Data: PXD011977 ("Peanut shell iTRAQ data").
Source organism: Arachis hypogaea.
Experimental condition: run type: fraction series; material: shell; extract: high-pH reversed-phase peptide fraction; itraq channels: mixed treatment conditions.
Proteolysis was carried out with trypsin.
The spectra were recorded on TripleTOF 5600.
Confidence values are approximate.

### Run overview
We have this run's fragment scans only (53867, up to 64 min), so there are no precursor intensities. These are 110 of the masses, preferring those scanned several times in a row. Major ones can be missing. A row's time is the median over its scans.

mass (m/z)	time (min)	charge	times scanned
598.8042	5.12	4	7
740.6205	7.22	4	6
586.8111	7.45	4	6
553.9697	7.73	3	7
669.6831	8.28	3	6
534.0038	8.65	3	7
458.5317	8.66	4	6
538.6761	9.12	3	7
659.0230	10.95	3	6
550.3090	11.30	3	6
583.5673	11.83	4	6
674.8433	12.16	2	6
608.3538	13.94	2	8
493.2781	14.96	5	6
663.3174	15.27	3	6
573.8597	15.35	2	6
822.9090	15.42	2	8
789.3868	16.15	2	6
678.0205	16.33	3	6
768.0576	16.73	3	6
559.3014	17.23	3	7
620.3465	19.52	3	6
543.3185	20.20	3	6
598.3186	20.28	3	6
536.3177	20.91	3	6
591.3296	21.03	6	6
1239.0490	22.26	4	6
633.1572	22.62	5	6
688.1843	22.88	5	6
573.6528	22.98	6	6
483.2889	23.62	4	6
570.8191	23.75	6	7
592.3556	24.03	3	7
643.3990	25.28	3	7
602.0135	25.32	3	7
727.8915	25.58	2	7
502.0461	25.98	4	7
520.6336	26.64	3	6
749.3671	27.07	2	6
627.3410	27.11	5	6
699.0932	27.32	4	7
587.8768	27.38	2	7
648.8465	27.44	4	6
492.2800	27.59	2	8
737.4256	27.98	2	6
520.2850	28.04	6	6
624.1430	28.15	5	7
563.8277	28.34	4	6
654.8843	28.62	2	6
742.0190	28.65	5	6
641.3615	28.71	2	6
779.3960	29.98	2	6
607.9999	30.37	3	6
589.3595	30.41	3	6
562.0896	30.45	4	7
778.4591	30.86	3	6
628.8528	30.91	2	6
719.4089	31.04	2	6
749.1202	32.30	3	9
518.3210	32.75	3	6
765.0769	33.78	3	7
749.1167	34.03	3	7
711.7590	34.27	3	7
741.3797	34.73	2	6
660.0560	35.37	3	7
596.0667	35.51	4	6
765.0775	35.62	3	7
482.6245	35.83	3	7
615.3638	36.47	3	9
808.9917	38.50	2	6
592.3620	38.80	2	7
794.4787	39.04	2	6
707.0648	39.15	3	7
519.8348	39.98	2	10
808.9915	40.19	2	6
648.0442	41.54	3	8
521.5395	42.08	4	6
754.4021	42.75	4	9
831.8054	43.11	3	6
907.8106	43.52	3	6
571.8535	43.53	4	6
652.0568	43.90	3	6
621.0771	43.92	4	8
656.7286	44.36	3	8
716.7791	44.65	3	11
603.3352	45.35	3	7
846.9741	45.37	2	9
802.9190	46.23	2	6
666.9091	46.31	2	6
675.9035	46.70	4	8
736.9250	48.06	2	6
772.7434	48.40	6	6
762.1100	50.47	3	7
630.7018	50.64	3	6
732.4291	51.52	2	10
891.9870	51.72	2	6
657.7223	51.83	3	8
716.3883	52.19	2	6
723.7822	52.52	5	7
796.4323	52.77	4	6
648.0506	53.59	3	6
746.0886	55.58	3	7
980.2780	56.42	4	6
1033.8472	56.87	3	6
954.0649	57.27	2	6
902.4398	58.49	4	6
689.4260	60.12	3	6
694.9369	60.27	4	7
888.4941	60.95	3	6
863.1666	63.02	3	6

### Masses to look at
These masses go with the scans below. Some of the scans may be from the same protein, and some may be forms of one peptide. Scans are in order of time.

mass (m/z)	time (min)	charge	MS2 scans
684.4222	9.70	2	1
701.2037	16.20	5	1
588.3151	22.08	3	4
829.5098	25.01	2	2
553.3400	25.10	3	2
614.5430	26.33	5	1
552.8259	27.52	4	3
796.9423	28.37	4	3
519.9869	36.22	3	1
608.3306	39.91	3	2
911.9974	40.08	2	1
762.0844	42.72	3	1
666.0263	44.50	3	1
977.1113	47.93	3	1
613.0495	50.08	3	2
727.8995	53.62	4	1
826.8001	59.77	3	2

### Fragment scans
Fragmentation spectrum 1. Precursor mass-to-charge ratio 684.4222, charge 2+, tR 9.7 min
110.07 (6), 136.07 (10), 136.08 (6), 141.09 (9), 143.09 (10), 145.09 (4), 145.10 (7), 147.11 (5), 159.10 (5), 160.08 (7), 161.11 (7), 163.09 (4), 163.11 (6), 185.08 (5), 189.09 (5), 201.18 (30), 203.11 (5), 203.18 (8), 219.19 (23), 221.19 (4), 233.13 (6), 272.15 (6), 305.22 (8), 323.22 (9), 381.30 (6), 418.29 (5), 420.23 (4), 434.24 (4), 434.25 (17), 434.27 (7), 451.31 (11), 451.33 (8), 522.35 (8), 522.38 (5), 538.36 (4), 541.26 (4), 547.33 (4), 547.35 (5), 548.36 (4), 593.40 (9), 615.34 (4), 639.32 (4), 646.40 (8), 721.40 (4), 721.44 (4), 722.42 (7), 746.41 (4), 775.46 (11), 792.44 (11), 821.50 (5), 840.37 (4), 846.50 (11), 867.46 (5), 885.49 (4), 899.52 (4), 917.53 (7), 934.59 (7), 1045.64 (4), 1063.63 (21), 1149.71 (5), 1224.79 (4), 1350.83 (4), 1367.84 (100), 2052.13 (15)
Proposed peptide: [iTRAQ8plex]-EIVEAAK[iTRAQ8plex]
Match confidence: 99%
Fragment ions: y1 (451.31), y2 (522.35), y3 (593.40), y4 (722.42), y5 (821.50), y6 (934.59), b1 (434.25), b2 (547.35), b3 (646.40), b4 (775.46), b5 (846.50), b6 (917.53), b6-H2O (899.52), precursor (1367.84)

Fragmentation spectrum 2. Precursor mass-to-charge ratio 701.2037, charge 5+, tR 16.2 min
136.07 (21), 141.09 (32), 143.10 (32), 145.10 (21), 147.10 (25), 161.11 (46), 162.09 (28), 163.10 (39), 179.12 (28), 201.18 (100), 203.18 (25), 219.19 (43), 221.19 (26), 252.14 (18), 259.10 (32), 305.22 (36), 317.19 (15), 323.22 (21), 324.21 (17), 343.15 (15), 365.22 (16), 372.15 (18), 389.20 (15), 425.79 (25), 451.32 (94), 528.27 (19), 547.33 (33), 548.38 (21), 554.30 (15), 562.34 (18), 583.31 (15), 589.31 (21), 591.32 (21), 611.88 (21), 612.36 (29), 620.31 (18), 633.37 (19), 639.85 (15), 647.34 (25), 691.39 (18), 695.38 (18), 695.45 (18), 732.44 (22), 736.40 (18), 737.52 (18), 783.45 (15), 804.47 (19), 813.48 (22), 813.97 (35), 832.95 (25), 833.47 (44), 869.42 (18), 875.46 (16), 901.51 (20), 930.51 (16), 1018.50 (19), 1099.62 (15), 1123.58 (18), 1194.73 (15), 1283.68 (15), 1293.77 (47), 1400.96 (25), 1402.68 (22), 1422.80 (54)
Proposed peptide: [iTRAQ8plex]-K[iTRAQ8plex]LDQEAEQNVIN[Deamidated]GVADGEVK[iTRAQ8plex]K[iTRAQ8plex]
Match confidence: 30%
Runners-up: another sequence or form (70%)
Fragment ions: y1 (451.32), y10 2+ (813.48), b1 (737.52), b5 2+ (611.88), b6 (1293.77), b7 (1422.80), b9 2+ (832.95), y10-H2O 2+ (804.47), b11-NH3 2+ (930.51), intact tag (305.22)

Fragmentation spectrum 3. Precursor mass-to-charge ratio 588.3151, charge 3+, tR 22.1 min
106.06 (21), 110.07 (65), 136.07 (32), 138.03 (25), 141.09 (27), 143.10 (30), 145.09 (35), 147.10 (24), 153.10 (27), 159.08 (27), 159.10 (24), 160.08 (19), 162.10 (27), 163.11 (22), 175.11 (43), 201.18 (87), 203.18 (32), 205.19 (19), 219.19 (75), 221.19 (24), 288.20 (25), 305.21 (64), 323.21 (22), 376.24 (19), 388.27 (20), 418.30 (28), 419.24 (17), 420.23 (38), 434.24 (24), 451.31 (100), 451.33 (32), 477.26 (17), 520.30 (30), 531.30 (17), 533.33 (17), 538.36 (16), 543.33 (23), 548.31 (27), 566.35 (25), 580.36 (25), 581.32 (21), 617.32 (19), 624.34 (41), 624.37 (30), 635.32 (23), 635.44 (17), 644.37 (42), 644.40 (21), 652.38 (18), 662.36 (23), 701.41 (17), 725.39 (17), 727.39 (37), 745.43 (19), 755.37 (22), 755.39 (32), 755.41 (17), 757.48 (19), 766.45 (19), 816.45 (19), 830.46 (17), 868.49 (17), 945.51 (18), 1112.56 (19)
Proposed peptide: [iTRAQ8plex]-DGASQDQILNEIR
Match confidence: 90%
Fragment ions: y1 (175.11), y2 (288.20), y4 (531.30), y5 (644.37), b1 (420.23), b2 (477.26), b3 (548.31), b4 (635.32), y7-NH3 (868.49), b4-H2O (617.32), a3 (520.30), intact tag (305.21)

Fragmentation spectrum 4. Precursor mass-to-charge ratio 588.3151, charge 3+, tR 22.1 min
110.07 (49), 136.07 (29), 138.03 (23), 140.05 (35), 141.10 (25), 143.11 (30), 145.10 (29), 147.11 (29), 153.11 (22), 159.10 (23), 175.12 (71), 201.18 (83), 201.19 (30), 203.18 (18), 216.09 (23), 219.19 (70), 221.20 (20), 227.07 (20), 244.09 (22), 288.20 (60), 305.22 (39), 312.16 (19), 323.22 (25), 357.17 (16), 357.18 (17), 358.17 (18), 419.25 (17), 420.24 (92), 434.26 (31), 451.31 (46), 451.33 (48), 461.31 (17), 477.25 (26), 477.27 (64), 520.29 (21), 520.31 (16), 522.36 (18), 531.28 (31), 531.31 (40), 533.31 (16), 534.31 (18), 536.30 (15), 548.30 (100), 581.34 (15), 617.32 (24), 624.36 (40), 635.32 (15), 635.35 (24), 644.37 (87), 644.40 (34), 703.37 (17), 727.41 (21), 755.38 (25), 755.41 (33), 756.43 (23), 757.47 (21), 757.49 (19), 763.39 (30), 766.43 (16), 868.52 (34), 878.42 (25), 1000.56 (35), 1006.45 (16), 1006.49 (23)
Same precursor as scan 3 and at about the same time. The peaks in common include that scan's b1, b2, b3, b4, y1, y2 and y5.
Proposed peptide: [iTRAQ8plex]-DGASQDQILNEIR
Match confidence: 99%
Fragment ions: y1 (175.12), y2 (288.20), y4 (531.28), y5 (644.37), y6 (757.47), y8 (1000.56), b1 (420.24), b2 (477.27), b3 (548.30), b4 (635.32), b5 (763.39), b6 (878.42), b7 (1006.49), y7-H2O 2+ (434.26), b4-H2O (617.32), a3 (520.31), intact tag (305.22)

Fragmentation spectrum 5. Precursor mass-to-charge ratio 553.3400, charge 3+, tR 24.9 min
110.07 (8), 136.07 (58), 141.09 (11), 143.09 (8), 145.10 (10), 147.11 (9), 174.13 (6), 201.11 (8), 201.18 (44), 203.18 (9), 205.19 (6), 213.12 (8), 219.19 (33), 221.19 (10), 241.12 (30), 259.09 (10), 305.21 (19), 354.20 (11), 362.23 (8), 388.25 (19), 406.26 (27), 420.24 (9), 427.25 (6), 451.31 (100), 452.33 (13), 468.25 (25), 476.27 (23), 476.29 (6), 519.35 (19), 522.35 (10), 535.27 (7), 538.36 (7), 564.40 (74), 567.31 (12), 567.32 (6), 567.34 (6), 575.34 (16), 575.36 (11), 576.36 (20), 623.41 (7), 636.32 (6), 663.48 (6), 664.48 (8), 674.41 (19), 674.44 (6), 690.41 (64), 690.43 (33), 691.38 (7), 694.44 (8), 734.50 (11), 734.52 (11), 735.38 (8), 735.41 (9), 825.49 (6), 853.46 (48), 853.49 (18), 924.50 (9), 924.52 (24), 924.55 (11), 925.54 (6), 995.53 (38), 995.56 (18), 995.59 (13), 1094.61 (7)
Proposed peptide: [iTRAQ8plex]-TIGNYAAVLK[iTRAQ8plex]
Match confidence: 99%
Fragment ions: y1 (451.31), y2 (564.40), y3 (663.48), y4 (734.50), b1 (406.26), b2 (519.35), b3 (576.36), b4 (690.41), b5 (853.46), b6 (924.52), b7 (995.53), b8 (1094.61), y6-NH3 2+ (476.29)

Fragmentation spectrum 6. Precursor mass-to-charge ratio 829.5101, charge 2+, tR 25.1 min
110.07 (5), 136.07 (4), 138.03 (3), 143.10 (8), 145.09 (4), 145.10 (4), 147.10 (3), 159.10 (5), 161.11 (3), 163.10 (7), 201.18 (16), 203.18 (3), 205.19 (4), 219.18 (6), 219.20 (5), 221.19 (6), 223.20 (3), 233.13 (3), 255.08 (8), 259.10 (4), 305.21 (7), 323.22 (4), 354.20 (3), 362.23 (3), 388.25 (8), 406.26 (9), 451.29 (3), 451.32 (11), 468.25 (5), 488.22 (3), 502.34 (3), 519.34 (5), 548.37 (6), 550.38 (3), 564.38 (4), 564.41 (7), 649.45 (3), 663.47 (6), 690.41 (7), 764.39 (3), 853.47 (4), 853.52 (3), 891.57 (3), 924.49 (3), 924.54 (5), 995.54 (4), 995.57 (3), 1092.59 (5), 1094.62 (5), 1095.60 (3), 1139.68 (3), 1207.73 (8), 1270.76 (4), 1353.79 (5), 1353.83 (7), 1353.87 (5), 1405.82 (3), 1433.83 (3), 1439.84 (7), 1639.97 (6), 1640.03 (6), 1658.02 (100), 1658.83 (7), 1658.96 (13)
The same neutral mass as scan 5, in a different charge state and at about the same time. The peaks in common include scan 5's b2, b4, b5, b7, b8, y1, y2 and y3.
Proposed peptide: [iTRAQ8plex]-TIGNYAAVLK[iTRAQ8plex]
Match confidence: 99%
Fragment ions: y1 (451.32), y2 (564.41), y3 (663.47), y8 (1139.68), b1 (406.26), b2 (519.34), b4 (690.41), b5 (853.47), b6 (924.49), b7 (995.54), b8 (1094.62), a3 (548.37), precursor (1658.02), Imm-Y (136.07)

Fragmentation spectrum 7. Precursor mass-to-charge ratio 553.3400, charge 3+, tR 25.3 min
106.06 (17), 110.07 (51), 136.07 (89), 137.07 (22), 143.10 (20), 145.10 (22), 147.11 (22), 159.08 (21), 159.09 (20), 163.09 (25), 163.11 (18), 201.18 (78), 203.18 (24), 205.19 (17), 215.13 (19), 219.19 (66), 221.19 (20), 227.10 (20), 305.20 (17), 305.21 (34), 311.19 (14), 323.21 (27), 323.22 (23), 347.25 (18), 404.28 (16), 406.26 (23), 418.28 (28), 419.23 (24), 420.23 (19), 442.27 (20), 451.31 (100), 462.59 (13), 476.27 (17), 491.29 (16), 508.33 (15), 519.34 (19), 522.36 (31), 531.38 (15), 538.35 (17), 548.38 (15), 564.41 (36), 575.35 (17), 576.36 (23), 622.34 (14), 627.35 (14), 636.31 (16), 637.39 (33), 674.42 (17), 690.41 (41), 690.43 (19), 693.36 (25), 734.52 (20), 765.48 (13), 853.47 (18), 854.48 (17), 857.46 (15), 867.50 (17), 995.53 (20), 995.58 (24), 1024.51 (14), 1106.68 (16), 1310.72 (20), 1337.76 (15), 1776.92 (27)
The same precursor as scan 5 and at about the same time. The peaks in common include that scan's b2, b3, b4, b5, b7, y1, y2 and y4.
Proposed peptide: [iTRAQ8plex]-TIGNYAAVLK[iTRAQ8plex]
Match confidence: 99%
Fragment ions: y1 (451.31), y2 (564.41), y4 (734.52), b1 (406.26), b2 (519.34), b3 (576.36), b4 (690.41), b5 (853.47), b7 (995.53), a3 (548.38)

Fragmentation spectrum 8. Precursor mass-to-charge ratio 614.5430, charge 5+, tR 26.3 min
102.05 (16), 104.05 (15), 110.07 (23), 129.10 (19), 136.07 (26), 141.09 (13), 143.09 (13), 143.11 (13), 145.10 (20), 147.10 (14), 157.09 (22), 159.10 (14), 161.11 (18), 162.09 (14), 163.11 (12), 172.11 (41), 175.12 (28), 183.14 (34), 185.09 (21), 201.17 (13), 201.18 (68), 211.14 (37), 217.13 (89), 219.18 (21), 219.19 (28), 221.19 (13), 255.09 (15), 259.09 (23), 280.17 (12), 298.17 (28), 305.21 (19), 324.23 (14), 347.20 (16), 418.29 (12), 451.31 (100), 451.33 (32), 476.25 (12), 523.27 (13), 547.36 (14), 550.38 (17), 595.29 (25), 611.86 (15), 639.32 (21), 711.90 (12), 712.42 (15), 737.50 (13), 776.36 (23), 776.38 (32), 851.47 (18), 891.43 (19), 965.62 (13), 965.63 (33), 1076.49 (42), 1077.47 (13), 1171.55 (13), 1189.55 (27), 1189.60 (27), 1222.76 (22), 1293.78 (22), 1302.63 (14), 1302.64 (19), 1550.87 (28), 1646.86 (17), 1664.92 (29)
Proposed peptide: [iTRAQ8plex]-K[iTRAQ8plex]LDQEAEQNVINGVADGEVK[iTRAQ8plex]
Match confidence: 99%
Fragment ions: y1 (451.31), y2 (550.38), y5 (851.47), y13 (1646.86), b1 (737.50), b3 (965.62), b5 2+ (611.86), b6 (1293.78), b7 2+ (711.90), b8 (1550.87), b9 (1664.92), intact tag (305.21)

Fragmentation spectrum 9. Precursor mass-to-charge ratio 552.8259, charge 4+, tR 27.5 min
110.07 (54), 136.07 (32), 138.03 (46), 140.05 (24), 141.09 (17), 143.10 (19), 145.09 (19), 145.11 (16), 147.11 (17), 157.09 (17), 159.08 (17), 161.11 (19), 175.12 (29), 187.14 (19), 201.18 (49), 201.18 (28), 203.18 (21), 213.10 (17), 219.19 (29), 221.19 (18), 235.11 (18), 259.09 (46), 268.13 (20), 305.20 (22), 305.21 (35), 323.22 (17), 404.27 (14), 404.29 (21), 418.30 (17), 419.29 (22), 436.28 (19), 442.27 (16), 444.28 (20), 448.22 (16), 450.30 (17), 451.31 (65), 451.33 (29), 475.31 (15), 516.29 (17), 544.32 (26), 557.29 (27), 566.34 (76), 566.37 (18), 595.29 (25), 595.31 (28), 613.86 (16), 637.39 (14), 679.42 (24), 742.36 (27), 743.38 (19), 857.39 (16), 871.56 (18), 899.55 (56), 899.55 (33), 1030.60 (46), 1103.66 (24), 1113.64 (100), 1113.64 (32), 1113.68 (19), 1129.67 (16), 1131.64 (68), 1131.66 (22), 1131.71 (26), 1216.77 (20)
Proposed peptide: [iTRAQ8plex]-RPVIEMTIPSTLDK[iTRAQ8plex]
Match confidence: 90%
Fragment ions: y1 (451.31), y2 (566.34), b5 (899.55), b6 (1030.60), b7 (1131.66), b7-H2O (1113.64), b8-H2O 2+ (613.86), a5 (871.56)

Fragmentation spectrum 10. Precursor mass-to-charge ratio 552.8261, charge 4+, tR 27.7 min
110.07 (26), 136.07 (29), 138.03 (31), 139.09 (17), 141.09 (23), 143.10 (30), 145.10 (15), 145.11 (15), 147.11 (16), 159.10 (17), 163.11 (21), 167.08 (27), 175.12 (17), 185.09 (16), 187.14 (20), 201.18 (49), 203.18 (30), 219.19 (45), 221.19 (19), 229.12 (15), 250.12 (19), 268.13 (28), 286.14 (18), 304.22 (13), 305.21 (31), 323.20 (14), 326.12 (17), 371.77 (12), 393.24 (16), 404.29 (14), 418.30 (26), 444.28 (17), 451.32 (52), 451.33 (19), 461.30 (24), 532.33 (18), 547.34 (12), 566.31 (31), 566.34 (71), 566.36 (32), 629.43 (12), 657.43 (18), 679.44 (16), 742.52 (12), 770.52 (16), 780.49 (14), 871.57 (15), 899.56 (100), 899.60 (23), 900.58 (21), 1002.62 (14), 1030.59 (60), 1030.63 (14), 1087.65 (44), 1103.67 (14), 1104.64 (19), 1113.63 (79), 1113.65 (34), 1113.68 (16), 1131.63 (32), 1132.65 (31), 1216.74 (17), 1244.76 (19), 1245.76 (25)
Same precursor as scan 9 and at about the same time. The peaks in common include scan 9's b5, b6, y1 and y2.
Proposed peptide: [iTRAQ8plex]-RPVIEMTIPSTLDK[iTRAQ8plex]
Match confidence: 99%
Fragment ions: y1 (451.32), y2 (566.34), b1 (461.30), b3 (657.43), b4 (770.52), b5 (899.56), b6 (1030.59), b7 (1131.63), b7-H2O (1113.63), a3 (629.43), a4 (742.52), a5 (871.57), precursor 2+ (1104.64), int PST-H2O (268.13), int PST (286.14)

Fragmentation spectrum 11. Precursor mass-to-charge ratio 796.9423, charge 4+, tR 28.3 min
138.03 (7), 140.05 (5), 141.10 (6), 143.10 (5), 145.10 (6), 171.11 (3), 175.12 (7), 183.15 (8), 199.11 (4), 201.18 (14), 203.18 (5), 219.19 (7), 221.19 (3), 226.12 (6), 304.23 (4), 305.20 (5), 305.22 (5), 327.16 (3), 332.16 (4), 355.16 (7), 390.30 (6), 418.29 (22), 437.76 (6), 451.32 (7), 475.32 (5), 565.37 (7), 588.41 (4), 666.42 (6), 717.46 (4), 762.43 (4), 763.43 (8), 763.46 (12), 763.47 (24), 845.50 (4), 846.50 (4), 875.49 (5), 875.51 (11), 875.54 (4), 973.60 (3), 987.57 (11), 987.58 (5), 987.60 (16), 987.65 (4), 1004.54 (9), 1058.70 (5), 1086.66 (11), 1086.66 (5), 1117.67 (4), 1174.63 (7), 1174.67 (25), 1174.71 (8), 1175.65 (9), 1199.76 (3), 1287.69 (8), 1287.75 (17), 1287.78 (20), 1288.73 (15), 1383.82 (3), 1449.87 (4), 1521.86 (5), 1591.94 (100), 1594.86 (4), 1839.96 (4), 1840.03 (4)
Proposed peptide: [iTRAQ8plex]-IHRVYVVDDDGNLQGLITLRDIISR
Match confidence: 55%
Runners-up: another sequence or form (45%)
Fragment ions: y1 (175.12), y9 (1086.66), y10 (1199.76), b1 (418.29), b5 (973.60), a1 (390.30), intact tag (305.22)

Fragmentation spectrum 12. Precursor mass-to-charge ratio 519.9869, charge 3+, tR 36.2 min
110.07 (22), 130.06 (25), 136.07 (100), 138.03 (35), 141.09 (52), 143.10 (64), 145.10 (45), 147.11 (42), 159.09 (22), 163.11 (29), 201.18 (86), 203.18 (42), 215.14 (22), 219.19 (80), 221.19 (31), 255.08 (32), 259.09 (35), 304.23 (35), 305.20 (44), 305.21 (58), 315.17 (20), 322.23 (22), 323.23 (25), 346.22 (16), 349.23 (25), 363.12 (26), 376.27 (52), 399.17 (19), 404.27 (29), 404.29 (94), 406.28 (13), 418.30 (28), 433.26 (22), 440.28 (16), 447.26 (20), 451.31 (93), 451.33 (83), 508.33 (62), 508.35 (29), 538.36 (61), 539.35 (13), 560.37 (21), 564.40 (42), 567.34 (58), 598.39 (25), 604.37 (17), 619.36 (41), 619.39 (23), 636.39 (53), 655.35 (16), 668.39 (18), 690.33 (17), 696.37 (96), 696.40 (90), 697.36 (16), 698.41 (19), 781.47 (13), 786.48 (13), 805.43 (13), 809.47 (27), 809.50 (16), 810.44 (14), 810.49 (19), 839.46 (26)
Proposed peptide: [iTRAQ8plex]-VYELLQGK[iTRAQ8plex]
Match confidence: 90%
Fragment ions: y1 (451.33), y2 (508.35), y3 (636.39), b1 (404.29), b2 (567.34), b3 (696.37), b4 (809.47), y3-NH3 (619.36), a2 (539.35), a3 (668.39), Imm-Y (136.07), intact tag (305.21)

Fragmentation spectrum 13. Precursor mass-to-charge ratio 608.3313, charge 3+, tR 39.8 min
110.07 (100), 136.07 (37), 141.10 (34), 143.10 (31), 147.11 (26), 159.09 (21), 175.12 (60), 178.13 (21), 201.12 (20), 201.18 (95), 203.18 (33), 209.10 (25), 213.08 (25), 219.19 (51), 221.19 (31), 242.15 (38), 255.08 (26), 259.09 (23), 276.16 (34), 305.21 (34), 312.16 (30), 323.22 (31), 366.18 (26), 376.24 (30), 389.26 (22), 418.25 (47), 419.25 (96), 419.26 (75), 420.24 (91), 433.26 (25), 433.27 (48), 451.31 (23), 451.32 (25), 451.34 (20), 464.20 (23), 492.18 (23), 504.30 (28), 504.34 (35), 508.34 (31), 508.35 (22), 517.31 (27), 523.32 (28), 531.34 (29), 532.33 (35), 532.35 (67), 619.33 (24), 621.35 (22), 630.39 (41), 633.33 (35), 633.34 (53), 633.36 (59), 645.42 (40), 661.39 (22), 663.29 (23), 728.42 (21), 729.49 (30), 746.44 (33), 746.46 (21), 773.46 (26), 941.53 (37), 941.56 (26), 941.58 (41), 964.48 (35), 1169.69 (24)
Proposed peptide: [iTRAQ8plex]-QAEIISTIEEETR
Match confidence: 90%
Fragment ions: y1 (175.12), y2 (276.16), y5 (663.29), b1 (433.27), b2 (504.30), b3 (633.34), b4 (746.44), b4-H2O (728.42)

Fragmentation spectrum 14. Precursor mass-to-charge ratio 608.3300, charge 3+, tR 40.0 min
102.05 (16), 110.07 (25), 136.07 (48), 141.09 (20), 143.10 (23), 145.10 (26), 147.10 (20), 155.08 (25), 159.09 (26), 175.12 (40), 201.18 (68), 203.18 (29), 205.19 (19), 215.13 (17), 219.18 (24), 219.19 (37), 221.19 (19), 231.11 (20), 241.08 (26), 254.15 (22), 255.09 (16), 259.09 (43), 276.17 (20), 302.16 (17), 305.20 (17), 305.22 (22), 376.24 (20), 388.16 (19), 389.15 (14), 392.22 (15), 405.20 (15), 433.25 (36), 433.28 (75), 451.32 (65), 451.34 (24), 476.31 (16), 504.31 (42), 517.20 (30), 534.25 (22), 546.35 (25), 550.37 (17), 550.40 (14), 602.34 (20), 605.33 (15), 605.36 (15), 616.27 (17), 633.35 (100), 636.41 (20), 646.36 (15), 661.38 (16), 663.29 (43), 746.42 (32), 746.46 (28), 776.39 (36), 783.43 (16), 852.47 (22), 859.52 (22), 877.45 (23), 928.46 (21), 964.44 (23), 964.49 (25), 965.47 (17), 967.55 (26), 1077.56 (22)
The same precursor as scan 13 and at about the same time. The peaks in common include that scan's b1, b2, b3, b4, y1, y2 and y5.
Proposed peptide: [iTRAQ8plex]-QAEIISTIEEETR
Match confidence: 99%
Fragment ions: y1 (175.12), y2 (276.17), y3 (405.20), y4 (534.25), y5 (663.29), y6 (776.39), y8 (964.44), y9 (1077.56), b1 (433.28), b2 (504.31), b3 (633.35), b4 (746.42), b5 (859.52), a2 (476.31), a3 (605.36), intact tag (305.22)

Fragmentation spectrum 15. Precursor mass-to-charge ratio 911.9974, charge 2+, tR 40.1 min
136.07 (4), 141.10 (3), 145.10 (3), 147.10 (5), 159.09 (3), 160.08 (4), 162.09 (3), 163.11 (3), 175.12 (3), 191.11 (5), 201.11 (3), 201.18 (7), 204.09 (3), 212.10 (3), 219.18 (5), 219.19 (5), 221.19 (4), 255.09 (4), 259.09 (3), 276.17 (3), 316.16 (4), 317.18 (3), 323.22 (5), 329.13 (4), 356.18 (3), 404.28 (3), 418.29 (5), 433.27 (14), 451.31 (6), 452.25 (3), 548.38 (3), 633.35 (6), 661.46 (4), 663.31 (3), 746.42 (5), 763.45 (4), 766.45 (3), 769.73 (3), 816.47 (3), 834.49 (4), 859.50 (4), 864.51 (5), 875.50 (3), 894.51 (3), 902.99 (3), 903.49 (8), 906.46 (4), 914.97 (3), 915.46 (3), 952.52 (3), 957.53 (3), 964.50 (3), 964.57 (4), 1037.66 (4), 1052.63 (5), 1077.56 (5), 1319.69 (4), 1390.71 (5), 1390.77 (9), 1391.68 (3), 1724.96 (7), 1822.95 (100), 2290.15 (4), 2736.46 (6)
Same neutral mass as scan 13, at another charge and at about the same time. The peaks in common include scan 13's b1, b3, y1 and y2.
Proposed peptide: [iTRAQ8plex]-QAEIISTIEEETR
Match confidence: 90%
Fragment ions: y1 (175.12), y2 (276.17), y5 (663.31), y9 (1077.56), y11 (1319.69), y12 (1390.71), b1 (433.27), b3 (633.35), precursor-H2O 2+ (902.99), precursor-NH3 2+ (903.49)

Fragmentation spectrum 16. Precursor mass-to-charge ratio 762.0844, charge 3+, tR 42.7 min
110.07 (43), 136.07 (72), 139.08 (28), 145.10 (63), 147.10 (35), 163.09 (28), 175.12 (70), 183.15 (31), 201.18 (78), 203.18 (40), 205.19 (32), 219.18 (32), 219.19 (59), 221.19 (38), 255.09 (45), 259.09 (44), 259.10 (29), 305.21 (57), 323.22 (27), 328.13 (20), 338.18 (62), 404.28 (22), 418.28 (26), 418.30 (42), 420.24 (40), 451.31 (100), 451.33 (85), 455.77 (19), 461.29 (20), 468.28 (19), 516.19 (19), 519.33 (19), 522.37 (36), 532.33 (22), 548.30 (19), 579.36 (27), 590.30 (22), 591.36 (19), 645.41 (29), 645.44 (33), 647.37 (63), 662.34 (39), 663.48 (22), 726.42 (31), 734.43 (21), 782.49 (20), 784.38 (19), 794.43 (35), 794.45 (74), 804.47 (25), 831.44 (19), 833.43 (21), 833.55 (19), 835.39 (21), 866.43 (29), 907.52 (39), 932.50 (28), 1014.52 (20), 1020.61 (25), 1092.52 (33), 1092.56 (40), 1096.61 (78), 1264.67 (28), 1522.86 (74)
Proposed peptide: [iTRAQ8plex]-DVQFLLTAPEIYHDYR
Match confidence: 80%
Runners-up: another sequence or form (20%)
Fragment ions: y1 (175.12), y2 (338.18), y6 (866.43), y8 (1092.52), b1 (420.24), b3 (647.37), b4 (794.43), b5 (907.52), b6 (1020.61), Imm-Y (136.07), intact tag (305.21)
Looks chimeric with: [iTRAQ8plex]-INLHQADLVVDVLVK[iTRAQ8plex] (3+, m/z 762.14): y3 (663.48), b4 (782.49), b7 (1096.61), b11 (1522.86)

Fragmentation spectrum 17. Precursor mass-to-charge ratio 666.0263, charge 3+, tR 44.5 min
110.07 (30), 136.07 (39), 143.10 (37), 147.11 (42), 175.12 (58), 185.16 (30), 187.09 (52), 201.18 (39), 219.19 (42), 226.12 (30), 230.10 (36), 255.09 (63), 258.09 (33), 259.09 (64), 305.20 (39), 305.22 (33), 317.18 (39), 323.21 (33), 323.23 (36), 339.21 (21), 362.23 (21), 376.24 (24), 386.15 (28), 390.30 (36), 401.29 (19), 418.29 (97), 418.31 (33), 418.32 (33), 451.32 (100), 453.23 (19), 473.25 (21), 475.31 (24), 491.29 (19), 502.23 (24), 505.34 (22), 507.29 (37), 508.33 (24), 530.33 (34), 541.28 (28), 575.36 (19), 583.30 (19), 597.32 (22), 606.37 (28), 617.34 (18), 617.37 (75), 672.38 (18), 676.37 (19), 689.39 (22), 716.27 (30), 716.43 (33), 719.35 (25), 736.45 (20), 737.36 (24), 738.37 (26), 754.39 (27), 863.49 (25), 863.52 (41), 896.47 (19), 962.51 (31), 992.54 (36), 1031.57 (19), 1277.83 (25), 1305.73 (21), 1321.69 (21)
Proposed peptide: [iTRAQ8plex]-IPC[Carbamidomethyl]QSNEFVSELLR
Match confidence: 99%
Fragment ions: y1 (175.12), y3 (401.29), y4 (530.33), y5 (617.37), y6 (716.43), y7 (863.49), y8 (992.54), y10 2+ (597.32), y11 (1321.69), b1 (418.29), a1 (390.30), int PC[Carbamidomethyl]Q (386.15)

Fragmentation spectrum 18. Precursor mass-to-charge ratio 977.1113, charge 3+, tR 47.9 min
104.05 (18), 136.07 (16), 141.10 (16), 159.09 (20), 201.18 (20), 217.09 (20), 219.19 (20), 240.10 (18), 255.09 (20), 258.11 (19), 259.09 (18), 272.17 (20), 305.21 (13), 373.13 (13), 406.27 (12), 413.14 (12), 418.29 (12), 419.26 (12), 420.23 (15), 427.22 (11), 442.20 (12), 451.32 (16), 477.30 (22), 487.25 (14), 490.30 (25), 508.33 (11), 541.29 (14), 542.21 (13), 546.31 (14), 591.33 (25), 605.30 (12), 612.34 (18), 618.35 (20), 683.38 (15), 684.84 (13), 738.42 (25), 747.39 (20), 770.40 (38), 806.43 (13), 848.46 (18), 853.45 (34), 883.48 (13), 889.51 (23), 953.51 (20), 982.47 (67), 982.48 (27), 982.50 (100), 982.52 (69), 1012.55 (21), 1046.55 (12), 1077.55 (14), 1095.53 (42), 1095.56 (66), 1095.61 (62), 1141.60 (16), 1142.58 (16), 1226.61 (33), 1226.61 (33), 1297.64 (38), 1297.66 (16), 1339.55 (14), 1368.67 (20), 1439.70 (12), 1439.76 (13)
Proposed peptide: [iTRAQ8plex]-TANFDELMAAAAAEDGENGDIDEQGA
Match confidence: 90%
Fragment ions: b1 (406.27), b2 (477.30), b3 (591.33), b4 (738.42), b5 (853.45), b6 (982.48), b7 (1095.56), b8 (1226.61), b9 (1297.64), b10 (1368.67), b11 (1439.70), y3-NH3 (258.11), b7-H2O (1077.55), Imm-M (104.05), intact tag (305.21)

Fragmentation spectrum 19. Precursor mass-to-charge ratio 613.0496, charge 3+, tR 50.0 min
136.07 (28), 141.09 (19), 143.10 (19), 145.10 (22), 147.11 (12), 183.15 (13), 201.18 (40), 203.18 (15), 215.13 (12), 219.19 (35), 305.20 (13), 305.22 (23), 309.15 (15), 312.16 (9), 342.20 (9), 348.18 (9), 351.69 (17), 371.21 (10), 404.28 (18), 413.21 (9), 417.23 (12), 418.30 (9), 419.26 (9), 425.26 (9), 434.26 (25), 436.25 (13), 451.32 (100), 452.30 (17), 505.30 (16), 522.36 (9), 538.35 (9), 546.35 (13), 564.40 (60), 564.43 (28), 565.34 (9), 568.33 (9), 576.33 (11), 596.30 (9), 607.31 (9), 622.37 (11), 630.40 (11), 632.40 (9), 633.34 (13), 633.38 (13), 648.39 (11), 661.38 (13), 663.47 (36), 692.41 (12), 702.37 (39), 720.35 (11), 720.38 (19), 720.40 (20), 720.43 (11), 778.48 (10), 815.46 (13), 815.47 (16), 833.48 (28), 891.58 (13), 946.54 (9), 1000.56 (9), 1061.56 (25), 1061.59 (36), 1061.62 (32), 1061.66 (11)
Proposed peptide: [iTRAQ8plex]-EAQSILDLVIK[iTRAQ8plex]
Match confidence: 99%
Fragment ions: y1 (451.32), y2 (564.40), y3 (663.47), y5 (891.58), b1 (434.26), b3 (633.34), b4 (720.38), b5 (833.48), b6 (946.54), b7 (1061.59), b4-H2O (702.37), b5-H2O (815.46), int ILD (342.20)

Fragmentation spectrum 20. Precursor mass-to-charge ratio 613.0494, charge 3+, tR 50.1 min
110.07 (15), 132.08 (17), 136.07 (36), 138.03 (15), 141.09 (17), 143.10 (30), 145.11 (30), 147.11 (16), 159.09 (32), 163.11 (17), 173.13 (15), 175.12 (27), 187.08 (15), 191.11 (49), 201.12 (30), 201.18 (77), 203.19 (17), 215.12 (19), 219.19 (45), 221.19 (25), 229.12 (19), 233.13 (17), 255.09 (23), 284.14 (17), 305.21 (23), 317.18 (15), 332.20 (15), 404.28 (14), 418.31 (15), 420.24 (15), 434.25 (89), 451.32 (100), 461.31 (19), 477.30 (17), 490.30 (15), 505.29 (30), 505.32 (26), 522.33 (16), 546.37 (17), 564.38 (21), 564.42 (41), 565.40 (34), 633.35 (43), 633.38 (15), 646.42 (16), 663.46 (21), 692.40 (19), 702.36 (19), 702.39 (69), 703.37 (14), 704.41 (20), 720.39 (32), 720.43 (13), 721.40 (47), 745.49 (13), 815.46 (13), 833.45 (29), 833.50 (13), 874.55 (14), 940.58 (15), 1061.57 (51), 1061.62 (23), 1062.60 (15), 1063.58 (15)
Same precursor as scan 19 and at about the same time. Recurring here: scan 19's b1, b3, b4, b7, y1 and y3.
Proposed peptide: [iTRAQ8plex]-EAQSILDLVIK[iTRAQ8plex]
Match confidence: 99%
Fragment ions: y1 (451.32), y3 (663.46), b1 (434.25), b2 (505.29), b3 (633.35), b4 (720.39), b5 (833.45), b7 (1061.57), y5-NH3 (874.55), b4-H2O (702.36), b5-H2O (815.46), a2 (477.30)

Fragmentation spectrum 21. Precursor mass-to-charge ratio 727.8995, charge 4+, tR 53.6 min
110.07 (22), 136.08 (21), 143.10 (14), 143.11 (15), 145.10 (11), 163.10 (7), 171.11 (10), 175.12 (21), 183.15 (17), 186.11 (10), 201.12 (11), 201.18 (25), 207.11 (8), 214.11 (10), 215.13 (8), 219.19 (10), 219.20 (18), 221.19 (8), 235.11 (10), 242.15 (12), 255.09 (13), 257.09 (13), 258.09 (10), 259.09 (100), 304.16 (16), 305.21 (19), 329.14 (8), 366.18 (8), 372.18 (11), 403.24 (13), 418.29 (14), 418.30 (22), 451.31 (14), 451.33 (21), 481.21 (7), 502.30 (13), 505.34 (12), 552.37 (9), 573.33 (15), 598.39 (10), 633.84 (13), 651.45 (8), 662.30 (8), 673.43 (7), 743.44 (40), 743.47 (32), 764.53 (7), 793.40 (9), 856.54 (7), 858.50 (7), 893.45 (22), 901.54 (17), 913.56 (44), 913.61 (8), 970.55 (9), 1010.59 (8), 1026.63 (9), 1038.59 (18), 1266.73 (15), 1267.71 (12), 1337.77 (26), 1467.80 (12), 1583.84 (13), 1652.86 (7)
Proposed peptide: [iTRAQ8plex]-ISPAIDHLDAMDSDPLGLGLAVVER
Match confidence: 99%
Fragment ions: y1 (175.12), y2 (304.16), y3 (403.24), y4 (502.30), y5 (573.33), y7 (743.44), y8 (856.54), y9 (913.56), y10 (1026.63), b1 (418.30), b4 (673.43), b6 (901.54), b7 (1038.59), b9 2+ (633.84), b10 (1337.77), b12 (1583.84), b14 2+ (893.45), b13-H2O (1652.86), a7 (1010.59), int GLA (242.15), int IDH (366.18), int DHLD (481.21), Imm-H (110.07), intact tag (305.21)

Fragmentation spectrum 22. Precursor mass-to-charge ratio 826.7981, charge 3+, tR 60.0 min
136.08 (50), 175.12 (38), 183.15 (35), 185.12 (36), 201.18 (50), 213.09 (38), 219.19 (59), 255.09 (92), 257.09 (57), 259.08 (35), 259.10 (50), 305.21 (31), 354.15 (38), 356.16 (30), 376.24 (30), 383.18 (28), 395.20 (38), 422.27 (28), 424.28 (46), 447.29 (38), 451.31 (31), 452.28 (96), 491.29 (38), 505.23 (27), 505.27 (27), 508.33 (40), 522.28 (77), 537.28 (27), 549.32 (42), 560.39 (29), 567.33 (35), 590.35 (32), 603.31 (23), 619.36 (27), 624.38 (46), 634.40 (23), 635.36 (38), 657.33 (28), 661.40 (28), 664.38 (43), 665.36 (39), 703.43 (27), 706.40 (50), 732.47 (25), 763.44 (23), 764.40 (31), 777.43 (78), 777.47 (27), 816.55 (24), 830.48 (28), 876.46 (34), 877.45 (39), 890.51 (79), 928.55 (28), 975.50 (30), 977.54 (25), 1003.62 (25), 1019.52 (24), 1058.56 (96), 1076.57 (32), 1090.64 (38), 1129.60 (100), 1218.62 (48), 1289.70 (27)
Proposed peptide: [iTRAQ8plex]-FPDPDVTAAAVSILAAIPSYR
Match confidence: 95%
Fragment ions: y1 (175.12), y4 (522.28), y5 (635.36), y7 (777.43), y8 (890.51), y10 (1090.64), b1 (452.28), b6 (975.50), b7 (1076.57), b9 (1218.62), y4-NH3 (505.23), b7-H2O (1058.56), b8-H2O (1129.60), a1 (424.28), Imm-Y (136.08), intact tag (305.21)

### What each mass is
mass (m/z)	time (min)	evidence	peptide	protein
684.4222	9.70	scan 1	[iTRAQ8plex]-EIVEAAK[iTRAQ8plex]	Nucleolar protein 56 (A0A444Z111)
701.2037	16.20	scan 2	[iTRAQ8plex]-K[iTRAQ8plex]LDQEAEQNVIN[Deamidated]GVADGEVK[iTRAQ8plex]K[iTRAQ8plex] (only a guess)	Nucleolar protein 56 (A0A444Z111), if the peptide is right
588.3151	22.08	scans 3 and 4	[iTRAQ8plex]-DGASQDQILNEIR	Protein TPLATE (A0A445CUA8)
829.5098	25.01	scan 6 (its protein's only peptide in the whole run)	[iTRAQ8plex]-TIGNYAAVLK[iTRAQ8plex]	Branched-chain-amino-acid aminotransferase (A0A444ZAT6) (rests on one peptide)
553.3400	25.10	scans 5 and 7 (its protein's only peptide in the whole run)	[iTRAQ8plex]-TIGNYAAVLK[iTRAQ8plex]	Branched-chain-amino-acid aminotransferase (A0A444ZAT6) (rests on one peptide)
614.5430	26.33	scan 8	[iTRAQ8plex]-K[iTRAQ8plex]LDQEAEQNVINGVADGEVK[iTRAQ8plex]	Nucleolar protein 56 (A0A444Z111)
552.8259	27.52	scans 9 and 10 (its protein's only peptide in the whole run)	[iTRAQ8plex]-RPVIEMTIPSTLDK[iTRAQ8plex]	Pyridine nucleotide-disulfide oxidoreductase domain-containing protein 2 (A0A445BZB4) (rests on one peptide)
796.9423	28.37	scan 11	[iTRAQ8plex]-IHRVYVVDDDGNLQGLITLRDIISR (uncertain)	CBS domain-containing protein (A0A445ATP7), if the peptide is right
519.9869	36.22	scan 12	[iTRAQ8plex]-VYELLQGK[iTRAQ8plex]	Nuclear pore complex protein NUP205 (A0A445C0L4)
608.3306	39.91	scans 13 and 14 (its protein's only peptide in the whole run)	[iTRAQ8plex]-QAEIISTIEEETR	Micro-fibrillar-associated protein 1 C-terminal domain-containing protein (A0A445AAR6) (rests on one peptide)
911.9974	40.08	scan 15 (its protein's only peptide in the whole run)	[iTRAQ8plex]-QAEIISTIEEETR	Micro-fibrillar-associated protein 1 C-terminal domain-containing protein (A0A445AAR6) (rests on one peptide)
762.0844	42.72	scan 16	[iTRAQ8plex]-DVQFLLTAPEIYHDYR (uncertain)	CBS domain-containing protein (A0A445ATP7), if the peptide is right
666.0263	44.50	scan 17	[iTRAQ8plex]-IPC[Carbamidomethyl]QSNEFVSELLR	Nucleolar protein 56 (A0A444Z111)
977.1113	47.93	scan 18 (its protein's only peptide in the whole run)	[iTRAQ8plex]-TANFDELMAAAAAEDGENGDIDEQGA	DNA/RNA-binding protein Alba-like domain-containing protein (A0A445CIK1) (rests on one peptide)
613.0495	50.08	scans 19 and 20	[iTRAQ8plex]-EAQSILDLVIK[iTRAQ8plex]	Nuclear pore complex protein NUP205 (A0A445C0L4)
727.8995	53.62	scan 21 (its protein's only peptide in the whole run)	[iTRAQ8plex]-ISPAIDHLDAMDSDPLGLGLAVVER	NADH:flavin oxidoreductase/NADH oxidase N-terminal domain-containing protein (A0A444WMX5) (rests on one peptide)
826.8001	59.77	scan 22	[iTRAQ8plex]-FPDPDVTAAAVSILAAIPSYR	Protein TPLATE (A0A445CUA8)

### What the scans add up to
- Scans 1, 8 and 17: 3 peptides of Nucleolar protein 56 (Ahy_B05g075329, A0A444Z111). These scans cover residues 113-126, 264-270 and 563-582 of its 611 residues. Scan 2 may belong here too.
- Scans 3, 4 and 22: 2 peptides of Protein TPLATE (Ahy_A06g029800, A0A445CUA8). These scans cover residues 88-108 and 551-563 of its 1159 residues.
- Scans 12, 19 and 20: 2 peptides of Nuclear pore complex protein NUP205 (Ahy_A08g040763, A0A445C0L4). These scans cover residues 582-589 and 1483-1493 of its 1955 residues.